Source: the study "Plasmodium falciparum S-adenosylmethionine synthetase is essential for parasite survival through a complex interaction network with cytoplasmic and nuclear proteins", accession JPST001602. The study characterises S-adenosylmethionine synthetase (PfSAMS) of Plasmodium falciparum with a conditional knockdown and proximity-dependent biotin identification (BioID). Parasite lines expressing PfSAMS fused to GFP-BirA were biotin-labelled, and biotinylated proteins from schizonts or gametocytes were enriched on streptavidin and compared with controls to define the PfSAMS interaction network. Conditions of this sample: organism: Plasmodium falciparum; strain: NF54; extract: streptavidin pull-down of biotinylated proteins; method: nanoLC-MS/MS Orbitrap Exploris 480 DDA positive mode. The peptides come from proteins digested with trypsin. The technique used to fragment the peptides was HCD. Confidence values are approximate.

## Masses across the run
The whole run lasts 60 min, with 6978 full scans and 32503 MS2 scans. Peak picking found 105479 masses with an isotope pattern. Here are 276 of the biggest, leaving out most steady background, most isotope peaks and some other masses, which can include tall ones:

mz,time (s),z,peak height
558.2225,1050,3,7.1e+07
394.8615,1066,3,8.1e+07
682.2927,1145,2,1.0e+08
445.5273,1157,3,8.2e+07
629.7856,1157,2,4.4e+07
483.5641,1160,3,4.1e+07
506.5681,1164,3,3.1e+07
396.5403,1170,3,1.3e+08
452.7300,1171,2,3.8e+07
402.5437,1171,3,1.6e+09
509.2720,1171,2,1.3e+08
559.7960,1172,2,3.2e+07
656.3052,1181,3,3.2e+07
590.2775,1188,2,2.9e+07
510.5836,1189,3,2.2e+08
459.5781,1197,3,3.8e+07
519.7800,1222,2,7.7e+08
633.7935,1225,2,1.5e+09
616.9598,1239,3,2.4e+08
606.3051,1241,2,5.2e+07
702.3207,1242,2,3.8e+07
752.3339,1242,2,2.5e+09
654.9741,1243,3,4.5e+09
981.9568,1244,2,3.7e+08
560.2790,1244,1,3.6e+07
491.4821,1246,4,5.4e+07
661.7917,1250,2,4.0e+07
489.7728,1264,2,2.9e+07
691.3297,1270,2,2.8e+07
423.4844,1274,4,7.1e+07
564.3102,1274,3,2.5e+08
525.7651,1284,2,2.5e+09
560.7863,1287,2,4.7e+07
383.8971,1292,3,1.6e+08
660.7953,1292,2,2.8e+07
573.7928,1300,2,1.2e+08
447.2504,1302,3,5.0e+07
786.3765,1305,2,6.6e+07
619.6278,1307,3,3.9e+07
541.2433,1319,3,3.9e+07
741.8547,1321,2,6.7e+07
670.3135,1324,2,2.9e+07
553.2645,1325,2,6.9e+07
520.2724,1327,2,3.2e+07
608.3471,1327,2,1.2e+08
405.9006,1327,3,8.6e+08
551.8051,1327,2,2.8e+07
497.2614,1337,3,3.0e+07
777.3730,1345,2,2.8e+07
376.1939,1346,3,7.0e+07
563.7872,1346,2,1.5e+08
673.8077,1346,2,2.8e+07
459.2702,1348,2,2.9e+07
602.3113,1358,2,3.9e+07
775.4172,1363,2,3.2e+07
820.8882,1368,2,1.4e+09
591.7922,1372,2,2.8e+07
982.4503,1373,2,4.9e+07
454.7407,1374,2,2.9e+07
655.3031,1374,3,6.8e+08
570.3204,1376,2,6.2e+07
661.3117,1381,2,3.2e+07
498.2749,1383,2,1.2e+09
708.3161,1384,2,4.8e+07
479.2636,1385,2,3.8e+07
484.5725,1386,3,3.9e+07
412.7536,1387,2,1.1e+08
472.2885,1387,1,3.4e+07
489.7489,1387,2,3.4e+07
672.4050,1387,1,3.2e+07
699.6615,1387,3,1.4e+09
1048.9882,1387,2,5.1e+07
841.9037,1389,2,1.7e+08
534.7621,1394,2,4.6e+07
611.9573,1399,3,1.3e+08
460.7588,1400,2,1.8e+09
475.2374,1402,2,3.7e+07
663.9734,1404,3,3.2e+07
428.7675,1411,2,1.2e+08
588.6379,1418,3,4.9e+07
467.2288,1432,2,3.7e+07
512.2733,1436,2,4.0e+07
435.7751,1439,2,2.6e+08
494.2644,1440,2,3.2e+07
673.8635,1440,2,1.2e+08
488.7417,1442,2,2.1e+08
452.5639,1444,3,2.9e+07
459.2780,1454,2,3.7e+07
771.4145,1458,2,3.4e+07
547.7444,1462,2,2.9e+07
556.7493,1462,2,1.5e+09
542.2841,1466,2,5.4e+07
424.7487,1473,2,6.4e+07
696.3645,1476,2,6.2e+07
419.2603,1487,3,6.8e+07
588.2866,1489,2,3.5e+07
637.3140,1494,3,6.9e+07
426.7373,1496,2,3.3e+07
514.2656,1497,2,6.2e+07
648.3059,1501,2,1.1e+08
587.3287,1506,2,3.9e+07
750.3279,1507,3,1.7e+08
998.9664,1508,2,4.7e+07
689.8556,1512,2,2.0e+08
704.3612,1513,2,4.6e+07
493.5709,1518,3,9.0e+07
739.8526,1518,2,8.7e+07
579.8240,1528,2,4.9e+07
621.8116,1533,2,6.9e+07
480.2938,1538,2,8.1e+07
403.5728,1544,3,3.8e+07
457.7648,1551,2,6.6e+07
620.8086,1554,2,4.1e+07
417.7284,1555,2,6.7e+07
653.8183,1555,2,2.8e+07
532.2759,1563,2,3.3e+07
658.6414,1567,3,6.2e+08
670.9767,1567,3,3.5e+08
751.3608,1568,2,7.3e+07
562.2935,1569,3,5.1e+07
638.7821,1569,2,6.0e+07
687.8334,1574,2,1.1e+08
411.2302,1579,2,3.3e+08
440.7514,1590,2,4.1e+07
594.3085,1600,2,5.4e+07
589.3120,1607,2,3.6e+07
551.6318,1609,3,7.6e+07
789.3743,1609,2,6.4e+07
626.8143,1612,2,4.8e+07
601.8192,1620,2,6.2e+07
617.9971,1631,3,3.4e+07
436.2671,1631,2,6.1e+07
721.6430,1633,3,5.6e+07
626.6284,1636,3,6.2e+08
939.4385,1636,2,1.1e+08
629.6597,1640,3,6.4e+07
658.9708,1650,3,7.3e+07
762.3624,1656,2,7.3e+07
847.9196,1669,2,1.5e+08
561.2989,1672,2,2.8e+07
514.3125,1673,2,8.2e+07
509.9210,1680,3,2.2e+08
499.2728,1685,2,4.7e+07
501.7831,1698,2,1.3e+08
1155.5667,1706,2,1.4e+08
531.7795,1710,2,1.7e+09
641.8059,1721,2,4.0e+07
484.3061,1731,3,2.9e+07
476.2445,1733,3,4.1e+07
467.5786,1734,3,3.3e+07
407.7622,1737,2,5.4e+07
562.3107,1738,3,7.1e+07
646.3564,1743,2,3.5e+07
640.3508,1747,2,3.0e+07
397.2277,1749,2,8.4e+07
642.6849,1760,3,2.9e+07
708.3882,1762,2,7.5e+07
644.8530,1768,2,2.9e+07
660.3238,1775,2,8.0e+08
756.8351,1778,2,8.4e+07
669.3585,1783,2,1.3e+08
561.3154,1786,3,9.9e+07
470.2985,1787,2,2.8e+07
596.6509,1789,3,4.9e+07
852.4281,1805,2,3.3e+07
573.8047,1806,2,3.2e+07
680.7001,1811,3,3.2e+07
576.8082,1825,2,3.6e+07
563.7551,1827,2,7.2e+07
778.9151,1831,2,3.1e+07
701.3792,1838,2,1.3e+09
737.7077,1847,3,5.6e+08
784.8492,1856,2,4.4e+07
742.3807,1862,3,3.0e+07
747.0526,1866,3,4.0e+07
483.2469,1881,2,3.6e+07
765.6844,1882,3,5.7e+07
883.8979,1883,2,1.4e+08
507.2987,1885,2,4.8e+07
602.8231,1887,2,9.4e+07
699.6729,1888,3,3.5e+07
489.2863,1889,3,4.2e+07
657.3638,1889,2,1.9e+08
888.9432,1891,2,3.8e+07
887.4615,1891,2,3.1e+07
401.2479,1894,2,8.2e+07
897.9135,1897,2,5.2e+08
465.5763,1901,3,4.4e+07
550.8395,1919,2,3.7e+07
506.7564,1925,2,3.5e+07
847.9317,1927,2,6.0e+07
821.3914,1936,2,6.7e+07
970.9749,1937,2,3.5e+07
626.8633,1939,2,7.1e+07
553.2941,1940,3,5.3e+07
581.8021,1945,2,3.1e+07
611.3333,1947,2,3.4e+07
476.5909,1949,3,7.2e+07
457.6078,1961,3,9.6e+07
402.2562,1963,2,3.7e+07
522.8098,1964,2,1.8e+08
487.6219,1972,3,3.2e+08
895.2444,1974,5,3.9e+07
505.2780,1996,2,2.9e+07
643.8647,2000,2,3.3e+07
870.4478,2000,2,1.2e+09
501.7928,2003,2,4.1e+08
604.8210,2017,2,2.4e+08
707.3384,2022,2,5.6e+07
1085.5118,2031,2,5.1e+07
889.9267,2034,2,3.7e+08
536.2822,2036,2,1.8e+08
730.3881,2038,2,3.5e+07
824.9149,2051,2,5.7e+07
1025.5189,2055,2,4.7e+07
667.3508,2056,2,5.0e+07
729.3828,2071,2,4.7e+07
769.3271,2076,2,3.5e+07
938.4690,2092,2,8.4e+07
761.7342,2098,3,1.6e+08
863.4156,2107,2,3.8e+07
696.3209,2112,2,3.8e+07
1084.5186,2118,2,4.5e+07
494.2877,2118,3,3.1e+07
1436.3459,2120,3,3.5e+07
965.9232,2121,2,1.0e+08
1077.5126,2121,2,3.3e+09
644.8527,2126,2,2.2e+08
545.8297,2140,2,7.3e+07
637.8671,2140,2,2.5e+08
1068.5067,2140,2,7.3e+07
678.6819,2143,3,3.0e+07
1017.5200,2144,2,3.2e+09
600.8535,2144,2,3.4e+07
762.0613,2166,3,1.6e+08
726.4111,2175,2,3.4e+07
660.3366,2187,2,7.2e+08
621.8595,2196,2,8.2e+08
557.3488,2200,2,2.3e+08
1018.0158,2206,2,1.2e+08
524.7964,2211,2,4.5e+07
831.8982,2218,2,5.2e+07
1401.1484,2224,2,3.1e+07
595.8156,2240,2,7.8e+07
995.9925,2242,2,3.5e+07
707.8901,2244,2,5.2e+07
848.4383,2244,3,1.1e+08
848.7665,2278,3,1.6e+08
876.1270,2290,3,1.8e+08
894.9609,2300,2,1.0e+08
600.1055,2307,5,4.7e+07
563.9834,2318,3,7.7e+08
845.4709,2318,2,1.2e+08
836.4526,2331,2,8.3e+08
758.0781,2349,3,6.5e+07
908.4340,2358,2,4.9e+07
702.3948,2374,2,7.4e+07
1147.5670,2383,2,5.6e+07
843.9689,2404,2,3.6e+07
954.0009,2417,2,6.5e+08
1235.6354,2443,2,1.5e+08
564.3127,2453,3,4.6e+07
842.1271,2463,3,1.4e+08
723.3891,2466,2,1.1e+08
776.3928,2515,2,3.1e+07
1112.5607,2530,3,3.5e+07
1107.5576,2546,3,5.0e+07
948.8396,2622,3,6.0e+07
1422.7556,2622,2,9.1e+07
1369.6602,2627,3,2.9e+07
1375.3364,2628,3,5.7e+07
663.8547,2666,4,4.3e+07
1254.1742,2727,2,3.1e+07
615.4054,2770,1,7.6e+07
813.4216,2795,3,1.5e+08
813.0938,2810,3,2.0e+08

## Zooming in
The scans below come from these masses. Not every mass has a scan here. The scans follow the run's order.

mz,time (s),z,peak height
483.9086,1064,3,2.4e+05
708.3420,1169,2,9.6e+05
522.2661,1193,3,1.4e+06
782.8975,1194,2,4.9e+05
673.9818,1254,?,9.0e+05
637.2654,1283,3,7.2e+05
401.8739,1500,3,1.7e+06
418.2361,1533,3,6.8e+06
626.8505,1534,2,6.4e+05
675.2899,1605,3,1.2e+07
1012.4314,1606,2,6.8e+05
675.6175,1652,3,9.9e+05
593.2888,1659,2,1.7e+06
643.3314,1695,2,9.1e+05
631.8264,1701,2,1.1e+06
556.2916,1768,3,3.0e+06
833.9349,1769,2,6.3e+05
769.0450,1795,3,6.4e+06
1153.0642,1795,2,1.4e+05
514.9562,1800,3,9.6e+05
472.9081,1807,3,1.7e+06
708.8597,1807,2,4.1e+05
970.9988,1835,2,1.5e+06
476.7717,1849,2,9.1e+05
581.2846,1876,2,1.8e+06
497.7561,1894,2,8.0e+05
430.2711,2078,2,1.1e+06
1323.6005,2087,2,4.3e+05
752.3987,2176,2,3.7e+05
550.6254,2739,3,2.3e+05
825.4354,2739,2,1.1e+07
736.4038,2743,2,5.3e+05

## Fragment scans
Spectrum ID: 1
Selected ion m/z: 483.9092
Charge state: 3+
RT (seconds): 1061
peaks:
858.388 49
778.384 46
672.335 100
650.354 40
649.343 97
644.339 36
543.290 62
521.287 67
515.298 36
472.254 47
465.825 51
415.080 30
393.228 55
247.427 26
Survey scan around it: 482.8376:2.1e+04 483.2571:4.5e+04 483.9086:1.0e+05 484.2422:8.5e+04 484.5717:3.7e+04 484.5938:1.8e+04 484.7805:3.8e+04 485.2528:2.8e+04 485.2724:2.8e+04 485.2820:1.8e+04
Candidates:
- REVSAEEGAQFAR (0.99)
Annotation: y3 = 393.228 | b4 = 472.254 | a5 = 515.298 | y4 = 521.287 | b5 = 543.290 | a6 = 644.339 | y6 = 649.343 | b6 = 672.335 | y7 = 778.384 | b8 = 858.388

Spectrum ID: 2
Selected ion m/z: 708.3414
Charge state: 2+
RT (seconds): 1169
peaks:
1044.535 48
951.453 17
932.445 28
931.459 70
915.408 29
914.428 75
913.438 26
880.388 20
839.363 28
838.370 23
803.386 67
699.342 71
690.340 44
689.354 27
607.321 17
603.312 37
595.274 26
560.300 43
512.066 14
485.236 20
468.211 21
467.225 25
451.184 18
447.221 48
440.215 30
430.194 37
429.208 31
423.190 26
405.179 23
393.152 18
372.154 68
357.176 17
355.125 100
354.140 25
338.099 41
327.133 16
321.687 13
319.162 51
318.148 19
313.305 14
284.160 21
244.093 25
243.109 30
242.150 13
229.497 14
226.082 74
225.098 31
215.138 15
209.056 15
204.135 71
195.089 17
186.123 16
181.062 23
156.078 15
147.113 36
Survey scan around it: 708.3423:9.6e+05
Candidates:
- QNEIQNEIQDGK (0.99)
Annotation: y1 = 147.113 | y2-H2O = 186.123 | y2 = 204.135 | b2-H2O = 225.098 | b2-NH3 = 226.082 | internal-IQ = 242.150 | b2 = 243.109 | internal-NE = 244.093 | y3 = 319.162 | b3-H2O = 354.140 | b3-NH3 = 355.125 | internal-NEI = 357.176 | b3 = 372.154 | y4-H2O = 429.208 | y4-NH3 = 430.194 | y4 = 447.221 | b4-H2O = 467.225 | b4-NH3 = 468.211 | b4 = 485.236 | y5 = 560.300 | y6 = 689.354 | parent-H2O^2+ = 699.342 | y7 = 803.386 | b7-H2O = 838.370 | b7-NH3 = 839.363 | y8-H2O = 913.438 | y8-NH3 = 914.428 | y8 = 931.459 | b8-H2O = 951.453 | y9 = 1044.535

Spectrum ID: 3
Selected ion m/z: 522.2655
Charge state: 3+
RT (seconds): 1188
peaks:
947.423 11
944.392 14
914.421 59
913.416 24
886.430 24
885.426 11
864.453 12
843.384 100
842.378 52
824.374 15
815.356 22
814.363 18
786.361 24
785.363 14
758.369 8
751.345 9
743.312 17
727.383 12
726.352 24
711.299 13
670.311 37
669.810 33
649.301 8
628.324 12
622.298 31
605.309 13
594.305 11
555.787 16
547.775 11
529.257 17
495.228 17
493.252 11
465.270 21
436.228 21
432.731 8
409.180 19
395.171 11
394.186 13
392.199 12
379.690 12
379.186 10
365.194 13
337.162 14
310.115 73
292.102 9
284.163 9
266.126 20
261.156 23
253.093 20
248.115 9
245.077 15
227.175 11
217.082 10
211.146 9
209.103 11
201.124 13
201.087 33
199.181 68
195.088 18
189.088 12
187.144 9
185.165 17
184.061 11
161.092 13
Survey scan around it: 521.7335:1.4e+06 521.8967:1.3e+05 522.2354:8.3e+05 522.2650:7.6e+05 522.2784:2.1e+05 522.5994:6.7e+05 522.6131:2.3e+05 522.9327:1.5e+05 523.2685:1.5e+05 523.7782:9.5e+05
Candidates:
- IIDETEHVVHMNK (0.99)
Annotation: a2 = 199.181 | b2 = 227.175 | y2 = 261.156 | y3 = 392.199 | y7^2+ = 432.731 | y4 = 529.257 | y9^2+ = 547.775 | y5 = 628.324 | y11^2+ = 669.810 | y11^2+ isotope = 670.311 | y12^2+ = 726.352 | y7 = 864.453

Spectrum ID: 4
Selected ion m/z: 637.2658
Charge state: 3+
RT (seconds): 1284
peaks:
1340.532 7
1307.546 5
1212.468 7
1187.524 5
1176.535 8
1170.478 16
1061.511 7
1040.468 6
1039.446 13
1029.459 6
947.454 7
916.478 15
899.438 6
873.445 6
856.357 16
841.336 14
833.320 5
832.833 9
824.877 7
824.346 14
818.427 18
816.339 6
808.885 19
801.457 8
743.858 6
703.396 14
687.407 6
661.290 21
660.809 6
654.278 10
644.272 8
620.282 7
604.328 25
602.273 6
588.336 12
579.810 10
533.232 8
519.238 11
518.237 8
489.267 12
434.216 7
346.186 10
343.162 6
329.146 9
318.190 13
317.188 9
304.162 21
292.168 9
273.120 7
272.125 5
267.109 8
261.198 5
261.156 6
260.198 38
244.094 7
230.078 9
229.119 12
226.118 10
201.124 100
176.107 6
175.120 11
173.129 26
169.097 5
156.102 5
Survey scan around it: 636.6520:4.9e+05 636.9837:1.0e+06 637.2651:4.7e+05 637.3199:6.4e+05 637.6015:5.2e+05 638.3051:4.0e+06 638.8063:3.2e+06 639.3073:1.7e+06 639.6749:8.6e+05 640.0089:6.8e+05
Candidates:
- DINMEHMNTYQNDER (0.99)
Annotation: y1 = 175.120 | a2 = 201.124 | b2 = 229.119 | y2 = 304.162 | b3 = 343.162 | y4 = 533.232 | y10^2+ = 654.278 | y5 = 661.290 | y6 = 824.346 | y13-NH3^2+ = 832.833 | y13^2+ = 841.336 | y8 = 1039.446 | y9 = 1170.478 | y10 = 1307.546
Probable second peptide in the scan: YKDDLDNKDNVVNDIK/3 at m/z 636.65, with y2 = 260.198 | b2 = 292.168 | y4 = 489.267 | y5 = 588.336 | y6 = 687.407 | y8 = 916.478

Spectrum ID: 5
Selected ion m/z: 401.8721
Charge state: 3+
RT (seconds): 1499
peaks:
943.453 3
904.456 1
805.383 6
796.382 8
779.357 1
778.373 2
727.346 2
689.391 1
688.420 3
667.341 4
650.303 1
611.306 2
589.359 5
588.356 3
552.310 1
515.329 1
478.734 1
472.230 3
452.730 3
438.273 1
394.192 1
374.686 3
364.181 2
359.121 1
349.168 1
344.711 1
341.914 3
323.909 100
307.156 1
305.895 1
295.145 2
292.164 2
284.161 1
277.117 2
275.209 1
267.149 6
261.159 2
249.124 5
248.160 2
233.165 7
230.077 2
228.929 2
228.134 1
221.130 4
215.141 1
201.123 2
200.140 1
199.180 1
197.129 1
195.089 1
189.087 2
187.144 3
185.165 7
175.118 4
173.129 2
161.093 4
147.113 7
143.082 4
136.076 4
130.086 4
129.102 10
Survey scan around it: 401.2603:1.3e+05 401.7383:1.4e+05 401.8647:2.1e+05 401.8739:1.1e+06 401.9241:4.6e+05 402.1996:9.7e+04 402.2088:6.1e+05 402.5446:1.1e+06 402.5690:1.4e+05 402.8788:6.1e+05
Candidates:
- LFFEDNYKK (0.90)
Annotation: y1-H2O = 129.102 | y1-NH3 = 130.086 | Y immonium = 136.076 | y1 = 147.113 | a2 = 233.165 | b2 = 261.159 | y2 = 275.209 | y8^3+ = 364.181 | y3 = 438.273 | y7^2+ = 472.230 | y4 = 552.310 | y5-NH3 = 650.303 | y5 = 667.341 | y6-H2O = 778.373 | y6-NH3 = 779.357 | y6 = 796.382 | y7 = 943.453

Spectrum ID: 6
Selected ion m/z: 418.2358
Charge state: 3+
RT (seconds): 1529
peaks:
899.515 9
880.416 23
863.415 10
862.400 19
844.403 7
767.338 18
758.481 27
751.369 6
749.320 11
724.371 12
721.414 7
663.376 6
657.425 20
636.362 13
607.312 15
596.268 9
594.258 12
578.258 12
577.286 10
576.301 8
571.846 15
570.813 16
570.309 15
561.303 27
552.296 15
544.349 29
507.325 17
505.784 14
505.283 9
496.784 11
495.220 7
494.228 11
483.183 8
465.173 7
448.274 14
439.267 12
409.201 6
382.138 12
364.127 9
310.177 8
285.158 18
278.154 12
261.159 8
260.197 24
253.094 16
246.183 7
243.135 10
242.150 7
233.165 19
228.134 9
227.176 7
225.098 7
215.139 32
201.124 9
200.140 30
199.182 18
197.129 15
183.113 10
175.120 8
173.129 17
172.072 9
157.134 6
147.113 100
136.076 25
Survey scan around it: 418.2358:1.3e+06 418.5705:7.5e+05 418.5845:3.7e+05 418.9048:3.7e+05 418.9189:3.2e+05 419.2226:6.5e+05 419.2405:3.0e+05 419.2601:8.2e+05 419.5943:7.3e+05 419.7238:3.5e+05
Candidates:
- LEDHTIGNLIK (0.99)
Annotation: y1 = 147.113 | internal-GN = 172.072 | internal-LI-CO = 199.182 | internal-NL-CO = 200.140 | a2 = 215.139 | internal-DH-CO = 225.098 | internal-LI = 227.176 | internal-NL = 228.134 | b2 = 243.135 | internal-DH = 253.094 | y2 = 260.197 | internal-IGN = 285.158 | internal-EDH-H2O = 364.127 | internal-EDH = 382.138 | y8-H2O^2+ = 439.267 | y8^2+ = 448.274 | internal-EDHT = 483.183 | b4 = 495.220 | y9-H2O^2+ = 496.784 | y9^2+ = 505.784 | y5 = 544.349 | y10-H2O^2+ = 561.303 | y10^2+ = 570.309 | y10^2+ isotope = 570.813 | b5-H2O = 578.258 | b5 = 596.268 | y6 = 657.425 | y7 = 758.481 | b8-H2O = 862.400 | b8 = 880.416

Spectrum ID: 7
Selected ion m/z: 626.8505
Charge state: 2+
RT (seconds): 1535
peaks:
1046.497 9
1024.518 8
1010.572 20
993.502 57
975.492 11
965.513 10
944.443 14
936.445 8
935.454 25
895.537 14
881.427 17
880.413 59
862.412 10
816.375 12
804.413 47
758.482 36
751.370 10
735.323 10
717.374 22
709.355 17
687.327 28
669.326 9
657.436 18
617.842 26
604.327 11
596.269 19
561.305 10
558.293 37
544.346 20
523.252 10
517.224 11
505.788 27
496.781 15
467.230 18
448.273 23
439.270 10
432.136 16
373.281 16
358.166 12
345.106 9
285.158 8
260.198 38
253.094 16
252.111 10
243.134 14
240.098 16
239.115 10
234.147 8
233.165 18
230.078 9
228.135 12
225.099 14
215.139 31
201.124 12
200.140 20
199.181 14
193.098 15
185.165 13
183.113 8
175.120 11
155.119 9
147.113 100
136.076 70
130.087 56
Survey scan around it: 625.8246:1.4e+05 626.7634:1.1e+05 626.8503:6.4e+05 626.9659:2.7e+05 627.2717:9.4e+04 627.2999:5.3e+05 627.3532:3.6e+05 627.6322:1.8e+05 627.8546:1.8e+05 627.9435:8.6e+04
The same neutral mass as scan 6, in a different charge state and at about the same time. Shared peaks include that scan's b8, y1, y2, y5, y6, y7, y8^2+ and y9^2+.
Candidates:
- LEDHTIGNLIK (0.99)
Annotation: y1-NH3 = 130.087 | y1 = 147.113 | internal-NL-CO = 200.140 | a2 = 215.139 | internal-DH-CO = 225.099 | internal-NL = 228.135 | internal-HT = 239.115 | b2 = 243.134 | internal-DH = 253.094 | y2 = 260.198 | internal-IGN = 285.158 | b3 = 358.166 | y3 = 373.281 | y8-H2O^2+ = 439.270 | y8^2+ = 448.273 | internal-DHTI = 467.230 | y9-H2O^2+ = 496.781 | y9^2+ = 505.788 | y5 = 544.346 | y10-H2O^2+ = 561.305 | b5 = 596.269 | parent-H2O^2+ = 617.842 | y6 = 657.436 | b6 = 709.355 | y7 = 758.482 | b8-H2O = 862.412 | b8 = 880.413 | y8 = 895.537 | a9 = 965.513 | b9-H2O = 975.492 | b9 = 993.502 | y9 = 1010.572

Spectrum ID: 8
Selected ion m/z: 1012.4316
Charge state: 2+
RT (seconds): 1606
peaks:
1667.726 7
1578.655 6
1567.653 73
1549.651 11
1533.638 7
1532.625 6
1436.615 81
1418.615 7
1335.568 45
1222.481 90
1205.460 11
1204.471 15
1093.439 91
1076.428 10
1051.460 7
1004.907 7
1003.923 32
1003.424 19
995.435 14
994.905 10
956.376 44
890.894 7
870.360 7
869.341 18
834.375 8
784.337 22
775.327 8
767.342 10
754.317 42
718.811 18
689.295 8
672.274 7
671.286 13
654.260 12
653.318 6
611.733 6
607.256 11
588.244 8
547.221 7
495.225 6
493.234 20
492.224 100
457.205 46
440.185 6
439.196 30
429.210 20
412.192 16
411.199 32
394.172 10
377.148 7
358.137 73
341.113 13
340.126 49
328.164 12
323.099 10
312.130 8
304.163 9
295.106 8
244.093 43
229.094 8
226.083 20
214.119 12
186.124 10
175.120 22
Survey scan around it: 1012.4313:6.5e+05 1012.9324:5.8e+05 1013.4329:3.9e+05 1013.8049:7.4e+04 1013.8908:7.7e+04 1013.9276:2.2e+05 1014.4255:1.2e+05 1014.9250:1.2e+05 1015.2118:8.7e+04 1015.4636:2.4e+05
Candidates:
- ENNVMTIEHSDFDGMER (0.99)
Annotation: y1 = 175.120 | internal-NV-CO = 186.124 | internal-NV = 214.119 | b2-H2O = 226.083 | internal-NN = 229.094 | b2 = 244.093 | y2 = 304.163 | internal-NNV = 328.164 | b3-H2O = 340.126 | b3-NH3 = 341.113 | b3 = 358.137 | a4 = 429.210 | b4-H2O = 439.196 | b4-NH3 = 440.185 | b4 = 457.205 | y4 = 492.224 | y9^2+ = 547.221 | b5 = 588.244 | y5 = 607.256 | b6-H2O = 671.286 | b6-NH3 = 672.274 | b6 = 689.295 | y12^2+ = 718.811 | y6 = 754.317 | y13-H2O^2+ = 775.327 | y13^2+ = 784.337 | y7 = 869.341 | y15^2+ = 890.894 | y8 = 956.376 | parent-H2O^2+ = 1003.424 | parent-NH3^2+ = 1003.923 | b9-NH3 = 1051.460 | y9-NH3 = 1076.428 | y9 = 1093.439 | y10-H2O = 1204.471 | y10-NH3 = 1205.460 | y10 = 1222.481 | y11 = 1335.568 | y12-H2O = 1418.615 | y12 = 1436.615 | b13 = 1532.625 | b13 isotope = 1533.638 | y13-H2O = 1549.651 | y13 = 1567.653

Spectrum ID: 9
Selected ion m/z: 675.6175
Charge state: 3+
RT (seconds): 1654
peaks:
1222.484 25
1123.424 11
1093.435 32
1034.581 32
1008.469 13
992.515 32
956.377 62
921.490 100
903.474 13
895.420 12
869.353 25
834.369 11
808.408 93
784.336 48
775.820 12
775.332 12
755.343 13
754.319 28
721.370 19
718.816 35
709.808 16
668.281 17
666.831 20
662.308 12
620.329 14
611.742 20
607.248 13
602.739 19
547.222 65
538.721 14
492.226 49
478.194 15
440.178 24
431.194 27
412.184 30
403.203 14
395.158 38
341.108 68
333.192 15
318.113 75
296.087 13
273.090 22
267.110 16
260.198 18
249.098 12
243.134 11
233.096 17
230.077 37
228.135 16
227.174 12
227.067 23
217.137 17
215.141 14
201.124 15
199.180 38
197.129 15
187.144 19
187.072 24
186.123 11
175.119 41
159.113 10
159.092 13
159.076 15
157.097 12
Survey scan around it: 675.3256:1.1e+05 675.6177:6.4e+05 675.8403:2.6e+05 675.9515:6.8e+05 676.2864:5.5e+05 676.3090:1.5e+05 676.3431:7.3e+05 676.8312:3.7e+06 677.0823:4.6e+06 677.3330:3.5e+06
Against scan 8, this peptide measures about 0.98 Da heavier. Recurring here: scan 8's y6, y7, y8, y9, y9^2+, y10, y12^2+ and y13^2+.
Candidates:
- EN(+0.98)NVMTIEHSDFDGMER (0.70)
- ENN(+0.98)VMTIEHSDFDGMER (0.25)
Too few site-determining ions to place the modification firmly.
Annotation for the first candidate: y1 = 175.119 | b2-H2O = 227.067 | internal-GME = 318.113 | b3-H2O = 341.108 | b4-H2O = 440.178 | y4 = 492.226 | y9^2+ = 547.222 | y10-H2O^2+ = 602.739 | y5 = 607.248 | y10^2+ = 611.742 | y11^2+ = 668.281 | b12^2+ = 709.808 | y12^2+ = 718.816 | y6 = 754.319 | y13-H2O^2+ = 775.332 | y13-NH3^2+ = 775.820 | y13^2+ = 784.336 | y7 = 869.353 | y8 = 956.377 | y9 = 1093.435 | y10 = 1222.484

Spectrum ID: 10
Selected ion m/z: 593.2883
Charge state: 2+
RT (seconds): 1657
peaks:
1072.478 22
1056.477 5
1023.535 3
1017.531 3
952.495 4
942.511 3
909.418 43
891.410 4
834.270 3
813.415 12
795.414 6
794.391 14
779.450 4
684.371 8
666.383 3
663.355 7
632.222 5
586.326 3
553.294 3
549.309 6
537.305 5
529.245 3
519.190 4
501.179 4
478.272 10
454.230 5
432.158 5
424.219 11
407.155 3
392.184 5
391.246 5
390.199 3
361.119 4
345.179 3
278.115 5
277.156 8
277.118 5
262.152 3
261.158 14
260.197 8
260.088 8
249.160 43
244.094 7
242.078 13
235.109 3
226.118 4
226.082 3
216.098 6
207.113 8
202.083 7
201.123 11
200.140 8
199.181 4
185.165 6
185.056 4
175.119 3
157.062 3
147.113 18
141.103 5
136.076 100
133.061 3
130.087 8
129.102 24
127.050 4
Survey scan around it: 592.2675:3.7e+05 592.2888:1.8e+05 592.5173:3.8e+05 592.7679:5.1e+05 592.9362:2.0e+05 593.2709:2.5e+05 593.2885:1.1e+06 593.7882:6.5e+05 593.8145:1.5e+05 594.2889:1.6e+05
Candidates:
- IYDMNASMLK (0.99)
Annotation: y1-H2O = 129.102 | y1-NH3 = 130.087 | Y immonium = 136.076 | y1 = 147.113 | a2 = 249.160 | y2 = 260.197 | b2 = 277.156 | internal-DMN = 361.119 | b3 = 392.184 | internal-DMNA = 432.158 | y4 = 478.272 | y5 = 549.309 | y6 = 663.355 | y7 = 794.391 | y8-H2O = 891.410 | y8 = 909.418 | y9 = 1072.478

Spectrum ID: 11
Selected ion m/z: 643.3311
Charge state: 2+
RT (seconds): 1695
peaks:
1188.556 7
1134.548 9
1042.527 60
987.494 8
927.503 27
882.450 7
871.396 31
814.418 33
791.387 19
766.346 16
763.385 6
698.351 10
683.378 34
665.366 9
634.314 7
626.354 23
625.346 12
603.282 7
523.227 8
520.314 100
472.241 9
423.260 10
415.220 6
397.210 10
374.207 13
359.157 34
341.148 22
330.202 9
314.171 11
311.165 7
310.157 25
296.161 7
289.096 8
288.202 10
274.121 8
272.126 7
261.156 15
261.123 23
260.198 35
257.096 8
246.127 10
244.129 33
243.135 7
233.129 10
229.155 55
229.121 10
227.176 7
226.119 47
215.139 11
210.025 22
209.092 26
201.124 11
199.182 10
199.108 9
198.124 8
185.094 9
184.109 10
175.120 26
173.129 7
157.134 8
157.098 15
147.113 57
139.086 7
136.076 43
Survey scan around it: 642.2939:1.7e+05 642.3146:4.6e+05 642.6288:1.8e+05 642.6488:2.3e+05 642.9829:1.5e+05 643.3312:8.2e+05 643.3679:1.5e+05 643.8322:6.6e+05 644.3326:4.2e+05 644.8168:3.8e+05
Candidates:
- DKDLMYPYLK (0.99)
Annotation: Y immonium = 136.076 | y1 = 147.113 | internal-DL-CO = 201.124 | b2-H2O = 226.119 | internal-DL = 229.121 | internal-YP-CO = 233.129 | b2 = 244.129 | y2 = 260.198 | internal-YP = 261.123 | b3-H2O = 341.148 | b3 = 359.157 | internal-PYL = 374.207 | y3 = 423.260 | b4 = 472.241 | y4 = 520.314 | internal-DLMY = 523.227 | b5 = 603.282 | y5 = 683.378 | b6 = 766.346 | y6 = 814.418 | y7 = 927.503 | y8 = 1042.527

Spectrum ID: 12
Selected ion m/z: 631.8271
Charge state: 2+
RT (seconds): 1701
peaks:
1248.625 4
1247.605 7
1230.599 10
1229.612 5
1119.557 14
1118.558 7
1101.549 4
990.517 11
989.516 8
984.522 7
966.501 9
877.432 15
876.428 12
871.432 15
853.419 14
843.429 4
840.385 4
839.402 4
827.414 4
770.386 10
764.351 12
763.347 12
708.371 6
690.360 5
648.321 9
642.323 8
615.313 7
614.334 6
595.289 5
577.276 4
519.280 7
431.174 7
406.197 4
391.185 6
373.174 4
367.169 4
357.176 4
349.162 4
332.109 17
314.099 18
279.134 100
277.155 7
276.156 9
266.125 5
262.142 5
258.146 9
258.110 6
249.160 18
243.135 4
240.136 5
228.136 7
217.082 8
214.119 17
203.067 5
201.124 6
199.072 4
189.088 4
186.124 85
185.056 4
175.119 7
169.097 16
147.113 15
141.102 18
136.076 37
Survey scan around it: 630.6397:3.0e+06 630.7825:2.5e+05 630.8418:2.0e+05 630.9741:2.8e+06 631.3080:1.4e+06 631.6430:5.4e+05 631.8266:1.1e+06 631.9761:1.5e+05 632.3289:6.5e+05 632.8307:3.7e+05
Candidates:
- YIEVHQTLPY (0.99)
Annotation: Y immonium = 136.076 | a2 = 249.160 | b2 = 277.155 | y2 = 279.134 | b3 = 406.197 | a5 = 614.334 | b5 = 642.323 | b6 = 770.386 | b7-H2O = 853.419 | b7 = 871.432 | b8-H2O = 966.501 | b8 = 984.522

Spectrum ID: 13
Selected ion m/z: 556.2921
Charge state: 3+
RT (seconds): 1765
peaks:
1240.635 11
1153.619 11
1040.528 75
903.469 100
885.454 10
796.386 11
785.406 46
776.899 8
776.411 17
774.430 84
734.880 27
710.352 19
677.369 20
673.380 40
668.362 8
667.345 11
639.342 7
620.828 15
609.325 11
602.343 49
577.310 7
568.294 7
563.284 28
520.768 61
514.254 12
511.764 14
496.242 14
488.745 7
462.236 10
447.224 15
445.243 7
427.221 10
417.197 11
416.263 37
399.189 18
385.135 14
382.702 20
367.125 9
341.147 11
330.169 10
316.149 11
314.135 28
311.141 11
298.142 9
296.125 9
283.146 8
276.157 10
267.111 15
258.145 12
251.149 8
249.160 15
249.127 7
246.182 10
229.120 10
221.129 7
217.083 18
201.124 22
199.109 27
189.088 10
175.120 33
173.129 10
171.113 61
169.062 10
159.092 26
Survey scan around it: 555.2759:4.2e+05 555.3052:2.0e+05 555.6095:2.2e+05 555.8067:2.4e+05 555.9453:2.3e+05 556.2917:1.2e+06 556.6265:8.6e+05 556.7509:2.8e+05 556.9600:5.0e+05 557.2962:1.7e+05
Candidates:
- PTDLSIHETAWGLAR (0.99)
Annotation: W immonium = 159.092 | a2 = 171.113 | internal-LS-CO = 173.129 | y1 = 175.120 | internal-TD-CO = 189.088 | b2 = 199.109 | internal-LS = 201.124 | internal-TD = 217.083 | internal-DL = 229.120 | internal-IH = 251.149 | internal-HE = 267.111 | b3-H2O = 296.125 | internal-DLS-H2O = 298.142 | b3 = 314.135 | internal-DLS = 316.149 | internal-TDL = 330.169 | b7^2+ = 382.702 | y4 = 416.263 | internal-TDLS = 417.197 | b4 = 427.221 | b8^2+ = 447.224 | b9-H2O^2+ = 488.745 | b5-H2O = 496.242 | y9-H2O^2+ = 511.764 | b5 = 514.254 | y9^2+ = 520.768 | y10^2+ = 577.310 | y5 = 602.343 | b6-H2O = 609.325 | y11^2+ = 620.828 | y12-H2O^2+ = 668.362 | y6 = 673.380 | y12^2+ = 677.369 | y13^2+ = 734.880 | y7 = 774.430 | y14-NH3^2+ = 776.899 | y14^2+ = 785.406 | y8-H2O = 885.454 | y8 = 903.469 | y9 = 1040.528 | y10 = 1153.619 | y11 = 1240.635

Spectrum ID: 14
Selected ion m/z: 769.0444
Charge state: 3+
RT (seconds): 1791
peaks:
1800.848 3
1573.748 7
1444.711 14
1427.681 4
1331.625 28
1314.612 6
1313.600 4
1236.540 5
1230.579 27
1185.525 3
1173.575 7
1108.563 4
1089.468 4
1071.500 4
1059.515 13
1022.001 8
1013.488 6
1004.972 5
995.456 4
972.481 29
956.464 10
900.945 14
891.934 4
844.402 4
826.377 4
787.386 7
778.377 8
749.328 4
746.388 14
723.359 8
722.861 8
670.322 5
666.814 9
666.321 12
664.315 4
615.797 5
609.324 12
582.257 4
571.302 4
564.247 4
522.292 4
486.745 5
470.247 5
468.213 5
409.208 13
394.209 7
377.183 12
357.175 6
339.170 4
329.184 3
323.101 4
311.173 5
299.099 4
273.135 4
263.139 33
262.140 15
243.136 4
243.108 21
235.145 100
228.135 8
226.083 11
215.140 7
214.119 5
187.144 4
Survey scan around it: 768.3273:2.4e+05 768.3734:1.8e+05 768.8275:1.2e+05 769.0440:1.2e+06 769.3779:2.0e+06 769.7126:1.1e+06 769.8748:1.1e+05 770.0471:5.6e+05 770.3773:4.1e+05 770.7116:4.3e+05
Candidates:
- YVNQGGLELTGNSPEHSLFDK (0.99)
Annotation: internal-LT-CO = 187.144 | internal-VN = 214.119 | internal-LT = 215.140 | internal-GGL = 228.135 | a2 = 235.145 | internal-NQ = 243.108 | internal-LE = 243.136 | y2 = 262.140 | b2 = 263.139 | internal-GGLE = 357.175 | b3 = 377.183 | y3 = 409.208 | y8^2+ = 486.745 | y4 = 522.292 | y5 = 609.324 | y11^2+ = 615.797 | y12^2+ = 666.321 | y13^2+ = 722.861 | y13^2+ isotope = 723.359 | y6 = 746.388 | y14-H2O^2+ = 778.377 | y14^2+ = 787.386 | y17-H2O^2+ = 891.934 | y17^2+ = 900.945 | y18-NH3^2+ = 956.464 | y8 = 972.481 | b19-H2O^2+ = 1013.488 | y19^2+ = 1022.001 | y9 = 1059.515 | b20-NH3^2+ = 1071.500 | y10 = 1173.575 | y11 = 1230.579 | y12-H2O = 1313.600 | y12-NH3 = 1314.612 | y12 = 1331.625 | y13-NH3 = 1427.681 | y13 = 1444.711 | y14 = 1573.748

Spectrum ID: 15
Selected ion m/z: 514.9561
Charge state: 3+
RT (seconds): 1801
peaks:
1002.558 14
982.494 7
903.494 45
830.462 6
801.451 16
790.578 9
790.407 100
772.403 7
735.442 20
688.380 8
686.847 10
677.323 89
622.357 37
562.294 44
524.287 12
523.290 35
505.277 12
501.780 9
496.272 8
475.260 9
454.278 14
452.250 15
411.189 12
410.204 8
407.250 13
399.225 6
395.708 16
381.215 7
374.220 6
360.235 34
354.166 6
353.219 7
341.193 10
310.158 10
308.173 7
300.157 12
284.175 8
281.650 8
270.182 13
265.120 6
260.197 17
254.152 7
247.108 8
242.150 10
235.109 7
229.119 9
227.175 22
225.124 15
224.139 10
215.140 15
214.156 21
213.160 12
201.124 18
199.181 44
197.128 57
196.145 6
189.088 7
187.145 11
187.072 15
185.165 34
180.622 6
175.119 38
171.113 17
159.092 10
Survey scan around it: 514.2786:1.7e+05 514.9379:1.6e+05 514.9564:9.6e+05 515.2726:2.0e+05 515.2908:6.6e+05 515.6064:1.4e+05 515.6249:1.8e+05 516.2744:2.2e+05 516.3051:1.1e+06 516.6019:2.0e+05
Candidates:
- QLEGIVILDSDGKR (0.99)
Annotation: internal-GI = 171.113 | y1 = 175.119 | y3^2+ = 180.622 | internal-IV-CO = 185.165 | internal-EG = 187.072 | internal-IL-CO = 199.181 | internal-LD-CO = 201.124 | internal-IV = 213.160 | a2 = 214.156 | b2-H2O = 224.139 | b2-NH3 = 225.124 | internal-IL = 227.175 | internal-LD = 229.119 | b2 = 242.150 | internal-GIV = 270.182 | y5^2+ = 281.650 | internal-LEG = 300.157 | b3-NH3 = 354.166 | y3 = 360.235 | y7^2+ = 395.708 | internal-EGIV = 399.225 | b4-H2O = 410.204 | b4-NH3 = 411.189 | y8^2+ = 452.250 | y4 = 475.260 | y9^2+ = 501.780 | b5-H2O = 523.290 | y5 = 562.294 | b6-H2O = 622.357 | y6 = 677.323 | b7-H2O = 735.442 | y7-H2O = 772.403 | y7 = 790.407 | y8 = 903.494 | y9 = 1002.558

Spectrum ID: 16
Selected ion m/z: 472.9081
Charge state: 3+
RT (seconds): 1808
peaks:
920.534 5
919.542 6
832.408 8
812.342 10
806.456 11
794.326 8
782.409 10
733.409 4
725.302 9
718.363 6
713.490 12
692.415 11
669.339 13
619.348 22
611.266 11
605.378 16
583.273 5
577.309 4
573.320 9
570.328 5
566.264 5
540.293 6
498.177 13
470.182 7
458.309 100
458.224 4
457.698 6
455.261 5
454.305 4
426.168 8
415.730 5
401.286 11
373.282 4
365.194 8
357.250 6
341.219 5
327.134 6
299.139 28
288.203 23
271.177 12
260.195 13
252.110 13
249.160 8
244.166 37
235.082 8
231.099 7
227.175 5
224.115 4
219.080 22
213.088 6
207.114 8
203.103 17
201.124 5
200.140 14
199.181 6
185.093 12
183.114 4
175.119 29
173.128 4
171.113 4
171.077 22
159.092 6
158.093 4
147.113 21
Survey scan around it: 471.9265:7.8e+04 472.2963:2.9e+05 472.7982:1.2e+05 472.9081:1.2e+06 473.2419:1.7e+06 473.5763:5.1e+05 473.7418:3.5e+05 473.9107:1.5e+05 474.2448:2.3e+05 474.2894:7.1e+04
Candidates:
- DMNHINSFGIIR (0.99)
Annotation: y1-NH3 = 158.093 | internal-GI = 171.113 | y1 = 175.119 | internal-II-CO = 199.181 | a2 = 219.080 | internal-NH-CO = 224.115 | internal-II = 227.175 | internal-NH = 252.110 | y2-NH3 = 271.177 | y2 = 288.203 | internal-NHI = 365.194 | y3 = 401.286 | y4 = 458.309 | a4 = 470.182 | b4 = 498.177 | y10-NH3^2+ = 577.309 | y5 = 605.378 | b5 = 611.266 | y6 = 692.415 | b6 = 725.302 | b7-H2O = 794.326 | y7 = 806.456 | b7 = 812.342 | y8 = 919.542

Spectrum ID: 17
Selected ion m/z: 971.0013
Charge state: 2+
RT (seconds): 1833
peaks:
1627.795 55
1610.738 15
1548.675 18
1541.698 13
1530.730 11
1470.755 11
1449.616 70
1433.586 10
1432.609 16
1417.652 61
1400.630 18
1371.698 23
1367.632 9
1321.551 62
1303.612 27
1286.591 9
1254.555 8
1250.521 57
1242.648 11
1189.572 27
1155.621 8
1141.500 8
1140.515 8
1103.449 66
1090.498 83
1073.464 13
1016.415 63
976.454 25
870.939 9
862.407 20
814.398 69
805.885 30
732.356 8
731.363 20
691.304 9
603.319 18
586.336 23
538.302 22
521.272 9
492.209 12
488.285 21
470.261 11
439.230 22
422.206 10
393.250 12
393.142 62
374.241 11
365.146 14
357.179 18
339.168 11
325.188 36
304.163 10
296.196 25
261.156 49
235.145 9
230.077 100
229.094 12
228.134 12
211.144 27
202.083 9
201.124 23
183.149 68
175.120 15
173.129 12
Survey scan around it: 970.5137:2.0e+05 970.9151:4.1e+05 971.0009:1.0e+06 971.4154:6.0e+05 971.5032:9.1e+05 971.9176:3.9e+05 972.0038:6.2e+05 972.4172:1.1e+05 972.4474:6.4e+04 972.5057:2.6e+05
Candidates:
- LSIPINNVNNMQDNINK (0.99)
Annotation: a2 = 173.129 | internal-IP-CO = 183.149 | b2 = 201.124 | internal-IP = 211.144 | internal-IN = 228.134 | internal-NN = 229.094 | y2 = 261.156 | b3-H2O = 296.196 | internal-PIN = 325.188 | y3 = 374.241 | b4-H2O = 393.250 | internal-PINN = 439.230 | y4 = 488.285 | internal-PINNV = 538.302 | y5 = 603.319 | y6 = 731.363 | y14-NH3^2+ = 805.885 | y14^2+ = 814.398 | y7 = 862.407 | y15^2+ = 870.939 | y8 = 976.454 | y9-NH3 = 1073.464 | y9 = 1090.498 | y10 = 1189.572 | y11-NH3 = 1286.591 | y11 = 1303.612 | y12-NH3 = 1400.630 | y12 = 1417.652 | y13 = 1530.730 | y14 = 1627.795
Probable second peptide in the scan: DNYVQAFSPC(+57.02)YYEER/2 at m/z 970.91, with y1 = 175.120 | b2 = 230.077 | y2 = 304.163 | b3 = 393.142 | b4 = 492.209 | b6 = 691.304 | y7 = 1016.415 | y8 = 1103.449 | y9 = 1250.521 | y10 = 1321.551 | y11 = 1449.616 | y12 = 1548.675

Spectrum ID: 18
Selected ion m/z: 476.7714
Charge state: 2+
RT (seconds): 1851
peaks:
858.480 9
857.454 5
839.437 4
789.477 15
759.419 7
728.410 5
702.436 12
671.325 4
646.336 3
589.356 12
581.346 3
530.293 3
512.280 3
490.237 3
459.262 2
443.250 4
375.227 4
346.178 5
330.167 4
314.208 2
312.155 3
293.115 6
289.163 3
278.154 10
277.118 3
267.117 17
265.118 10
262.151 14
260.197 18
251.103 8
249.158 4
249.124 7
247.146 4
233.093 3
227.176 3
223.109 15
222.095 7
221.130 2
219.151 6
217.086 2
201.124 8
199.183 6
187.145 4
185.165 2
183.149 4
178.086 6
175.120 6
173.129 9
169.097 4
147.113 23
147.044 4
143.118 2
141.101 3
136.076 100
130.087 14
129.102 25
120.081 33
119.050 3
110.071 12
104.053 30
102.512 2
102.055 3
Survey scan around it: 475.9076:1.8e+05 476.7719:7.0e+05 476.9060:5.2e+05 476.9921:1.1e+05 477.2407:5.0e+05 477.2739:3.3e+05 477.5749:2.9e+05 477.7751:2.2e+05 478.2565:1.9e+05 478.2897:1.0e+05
Candidates:
- YSLLTDLK (0.99)
Annotation: y1-H2O = 129.102 | y1-NH3 = 130.087 | Y immonium = 136.076 | y1 = 147.113 | internal-SL-CO = 173.129 | internal-LL-CO = 199.183 | internal-SL = 201.124 | a2 = 223.109 | internal-LL = 227.176 | b2-H2O = 233.093 | b2 = 251.103 | y2 = 260.197 | internal-LTD-H2O = 312.155 | internal-SLL = 314.208 | internal-LTD = 330.167 | b3-H2O = 346.178 | y3 = 375.227 | internal-LLTD = 443.250 | b4-H2O = 459.262 | y5 = 589.356 | y6 = 702.436 | y7 = 789.477

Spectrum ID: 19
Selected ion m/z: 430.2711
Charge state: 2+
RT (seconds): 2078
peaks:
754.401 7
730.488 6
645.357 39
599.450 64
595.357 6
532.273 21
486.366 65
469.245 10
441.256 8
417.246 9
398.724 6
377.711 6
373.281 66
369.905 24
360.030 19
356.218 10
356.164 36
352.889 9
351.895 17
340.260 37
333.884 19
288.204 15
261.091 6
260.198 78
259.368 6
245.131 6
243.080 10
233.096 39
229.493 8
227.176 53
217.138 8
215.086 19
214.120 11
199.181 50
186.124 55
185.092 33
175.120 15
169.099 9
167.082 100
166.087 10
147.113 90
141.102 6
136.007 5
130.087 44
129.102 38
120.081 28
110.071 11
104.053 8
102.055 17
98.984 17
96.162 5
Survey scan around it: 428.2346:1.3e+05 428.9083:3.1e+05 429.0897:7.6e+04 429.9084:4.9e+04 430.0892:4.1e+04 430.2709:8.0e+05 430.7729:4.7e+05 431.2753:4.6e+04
Candidates:
- EMLLLIK (0.99)
Annotation: a1 = 102.055 | M immonium = 104.053 | y1-H2O = 129.102 | y1-NH3 = 130.087 | y1 = 147.113 | internal-LL-CO = 199.181 | internal-ML-CO = 217.138 | internal-LL = 227.176 | a2 = 233.096 | b2-H2O = 243.080 | internal-ML = 245.131 | y2 = 260.198 | b2 = 261.091 | internal-LLL = 340.260 | b3-H2O = 356.164 | y3 = 373.281 | b4-H2O = 469.245 | y4 = 486.366 | y5 = 599.450 | y6 = 730.488

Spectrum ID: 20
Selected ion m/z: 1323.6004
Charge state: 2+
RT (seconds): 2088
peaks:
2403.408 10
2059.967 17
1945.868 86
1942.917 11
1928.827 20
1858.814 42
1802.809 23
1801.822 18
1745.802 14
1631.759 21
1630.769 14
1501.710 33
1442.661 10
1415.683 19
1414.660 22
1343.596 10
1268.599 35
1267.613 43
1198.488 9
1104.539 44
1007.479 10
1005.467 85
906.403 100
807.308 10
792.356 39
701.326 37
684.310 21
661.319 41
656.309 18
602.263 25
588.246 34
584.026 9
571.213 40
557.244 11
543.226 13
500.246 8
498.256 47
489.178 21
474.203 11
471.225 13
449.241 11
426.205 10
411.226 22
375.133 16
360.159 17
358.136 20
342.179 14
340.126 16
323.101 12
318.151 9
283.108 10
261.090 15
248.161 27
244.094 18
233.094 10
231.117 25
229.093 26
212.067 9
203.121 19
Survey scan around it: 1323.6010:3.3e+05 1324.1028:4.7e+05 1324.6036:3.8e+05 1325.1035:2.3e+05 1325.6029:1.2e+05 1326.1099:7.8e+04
Candidates:
- VMENNISGGNESFYVVNMYSYTK (0.99)
Annotation: a2 = 203.121 | internal-NN = 229.093 | b2 = 231.117 | internal-ME-CO = 233.094 | internal-EN = 244.094 | y2 = 248.161 | internal-ME = 261.090 | internal-ENN-H2O = 340.126 | internal-NNI = 342.179 | internal-ENN = 358.136 | b3 = 360.159 | internal-MEN = 375.133 | y3 = 411.226 | b4 = 474.203 | internal-MENN = 489.178 | y4 = 498.256 | b5-NH3 = 571.213 | b5 = 588.246 | y5 = 661.319 | b6-NH3 = 684.310 | b6 = 701.326 | y6 = 792.356 | y7 = 906.403 | y8 = 1005.467 | y9 = 1104.539 | y10 = 1267.613 | y11 = 1414.660 | y12 = 1501.710 | y13 = 1630.769 | y13 isotope = 1631.759 | y15 = 1801.822 | y16 = 1858.814 | y17-NH3 = 1928.827 | y17 = 1945.868

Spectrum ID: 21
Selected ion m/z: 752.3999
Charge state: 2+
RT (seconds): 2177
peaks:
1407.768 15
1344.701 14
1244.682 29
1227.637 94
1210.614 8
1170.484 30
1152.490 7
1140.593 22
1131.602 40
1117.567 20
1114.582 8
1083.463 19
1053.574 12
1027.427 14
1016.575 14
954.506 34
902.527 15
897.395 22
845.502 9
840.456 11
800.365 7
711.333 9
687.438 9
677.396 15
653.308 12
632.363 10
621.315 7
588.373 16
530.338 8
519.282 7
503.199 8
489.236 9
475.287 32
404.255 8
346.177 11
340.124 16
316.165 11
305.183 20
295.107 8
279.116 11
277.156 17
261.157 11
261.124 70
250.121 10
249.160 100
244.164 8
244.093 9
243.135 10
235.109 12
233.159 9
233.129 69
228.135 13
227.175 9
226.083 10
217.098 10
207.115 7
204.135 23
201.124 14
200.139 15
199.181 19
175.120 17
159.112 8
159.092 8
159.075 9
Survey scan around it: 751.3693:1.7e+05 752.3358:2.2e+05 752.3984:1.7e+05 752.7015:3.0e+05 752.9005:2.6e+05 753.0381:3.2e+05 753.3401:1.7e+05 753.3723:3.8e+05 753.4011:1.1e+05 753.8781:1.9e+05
Candidates:
- YISSVNYFLLER (0.99)
Annotation: y1 = 175.120 | a2 = 249.160 | b2 = 277.156 | b3-H2O = 346.177 | y4 = 530.338 | y5 = 677.396 | y6 = 840.456 | y7 = 954.506 | y8 = 1053.574 | y9 = 1140.593 | y10-NH3 = 1210.614 | y10 = 1227.637

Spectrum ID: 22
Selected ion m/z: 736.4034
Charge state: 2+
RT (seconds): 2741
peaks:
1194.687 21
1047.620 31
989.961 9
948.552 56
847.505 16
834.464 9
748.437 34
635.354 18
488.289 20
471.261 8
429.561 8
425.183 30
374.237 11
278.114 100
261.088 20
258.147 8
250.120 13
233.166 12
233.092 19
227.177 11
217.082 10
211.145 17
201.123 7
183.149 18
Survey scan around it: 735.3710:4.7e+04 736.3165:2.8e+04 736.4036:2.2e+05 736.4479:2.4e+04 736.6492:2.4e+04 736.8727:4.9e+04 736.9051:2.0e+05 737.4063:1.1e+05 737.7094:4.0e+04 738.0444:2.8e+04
Candidates:
- YNFVTVLFNNLK (0.99)
Annotation: internal-VT = 201.123 | a2 = 250.120 | b2-NH3 = 261.088 | b2 = 278.114 | y3 = 374.237 | b3 = 425.183 | y4-NH3 = 471.261 | y5 = 635.354 | y6 = 748.437 | y7 = 847.505 | y8 = 948.552 | y9 = 1047.620 | y10 = 1194.687

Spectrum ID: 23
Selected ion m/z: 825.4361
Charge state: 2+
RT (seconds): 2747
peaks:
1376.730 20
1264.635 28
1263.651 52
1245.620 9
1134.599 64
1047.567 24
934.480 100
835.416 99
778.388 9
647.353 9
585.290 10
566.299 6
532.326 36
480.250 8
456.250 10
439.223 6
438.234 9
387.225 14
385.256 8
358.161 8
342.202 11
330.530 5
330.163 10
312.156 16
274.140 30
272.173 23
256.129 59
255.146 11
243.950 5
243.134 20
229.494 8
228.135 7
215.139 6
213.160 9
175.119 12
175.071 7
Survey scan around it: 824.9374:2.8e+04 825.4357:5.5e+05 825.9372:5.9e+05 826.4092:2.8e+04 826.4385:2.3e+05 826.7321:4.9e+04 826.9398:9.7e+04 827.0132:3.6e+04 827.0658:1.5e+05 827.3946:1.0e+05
Candidates:
- SSVLESIVGMDFLPR (0.99)
Annotation: b2 = 175.071 | y1 = 175.119 | internal-VL = 213.160 | internal-LE-CO = 215.139 | internal-LE = 243.134 | y2-NH3 = 255.146 | b3-H2O = 256.129 | y2 = 272.173 | b3 = 274.140 | internal-VLE = 342.202 | y3 = 385.256 | b4 = 387.225 | y4 = 532.326 | b6-H2O = 585.290 | y5 = 647.353 | y6 = 778.388 | y7 = 835.416 | y8 = 934.480 | y9 = 1047.567 | y10 = 1134.599 | y11 = 1263.651 | y12 = 1376.730

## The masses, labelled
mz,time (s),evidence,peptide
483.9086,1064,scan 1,REVSAEEGAQFAR
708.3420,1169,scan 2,QNEIQNEIQDGK
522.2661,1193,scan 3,IIDETEHVVHMNK
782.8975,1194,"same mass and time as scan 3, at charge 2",IIDETEHVVHMNK
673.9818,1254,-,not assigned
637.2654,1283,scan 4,DINMEHMNTYQNDER
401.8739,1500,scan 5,LFFEDNYKK
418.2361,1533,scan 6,LEDHTIGNLIK
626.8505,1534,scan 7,LEDHTIGNLIK
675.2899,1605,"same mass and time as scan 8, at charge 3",ENNVMTIEHSDFDGMER
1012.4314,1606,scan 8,ENNVMTIEHSDFDGMER
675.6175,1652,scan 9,EN(+0.98)NVMTIEHSDFDGMER (site uncertain)
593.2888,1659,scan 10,IYDMNASMLK
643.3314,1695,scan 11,DKDLMYPYLK
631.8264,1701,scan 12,YIEVHQTLPY
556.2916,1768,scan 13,PTDLSIHETAWGLAR
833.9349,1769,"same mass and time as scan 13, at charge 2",PTDLSIHETAWGLAR
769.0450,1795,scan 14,YVNQGGLELTGNSPEHSLFDK
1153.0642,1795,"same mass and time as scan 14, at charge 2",YVNQGGLELTGNSPEHSLFDK
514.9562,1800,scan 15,QLEGIVILDSDGKR
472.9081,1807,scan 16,DMNHINSFGIIR
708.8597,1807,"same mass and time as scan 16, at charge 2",DMNHINSFGIIR
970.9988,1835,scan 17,LSIPINNVNNMQDNINK
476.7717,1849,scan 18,YSLLTDLK
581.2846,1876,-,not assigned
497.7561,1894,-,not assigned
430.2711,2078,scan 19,EMLLLIK
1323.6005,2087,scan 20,VMENNISGGNESFYVVNMYSYTK
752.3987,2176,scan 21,YISSVNYFLLER
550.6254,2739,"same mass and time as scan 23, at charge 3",SSVLESIVGMDFLPR
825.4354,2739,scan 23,SSVLESIVGMDFLPR
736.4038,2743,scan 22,YNFVTVLFNNLK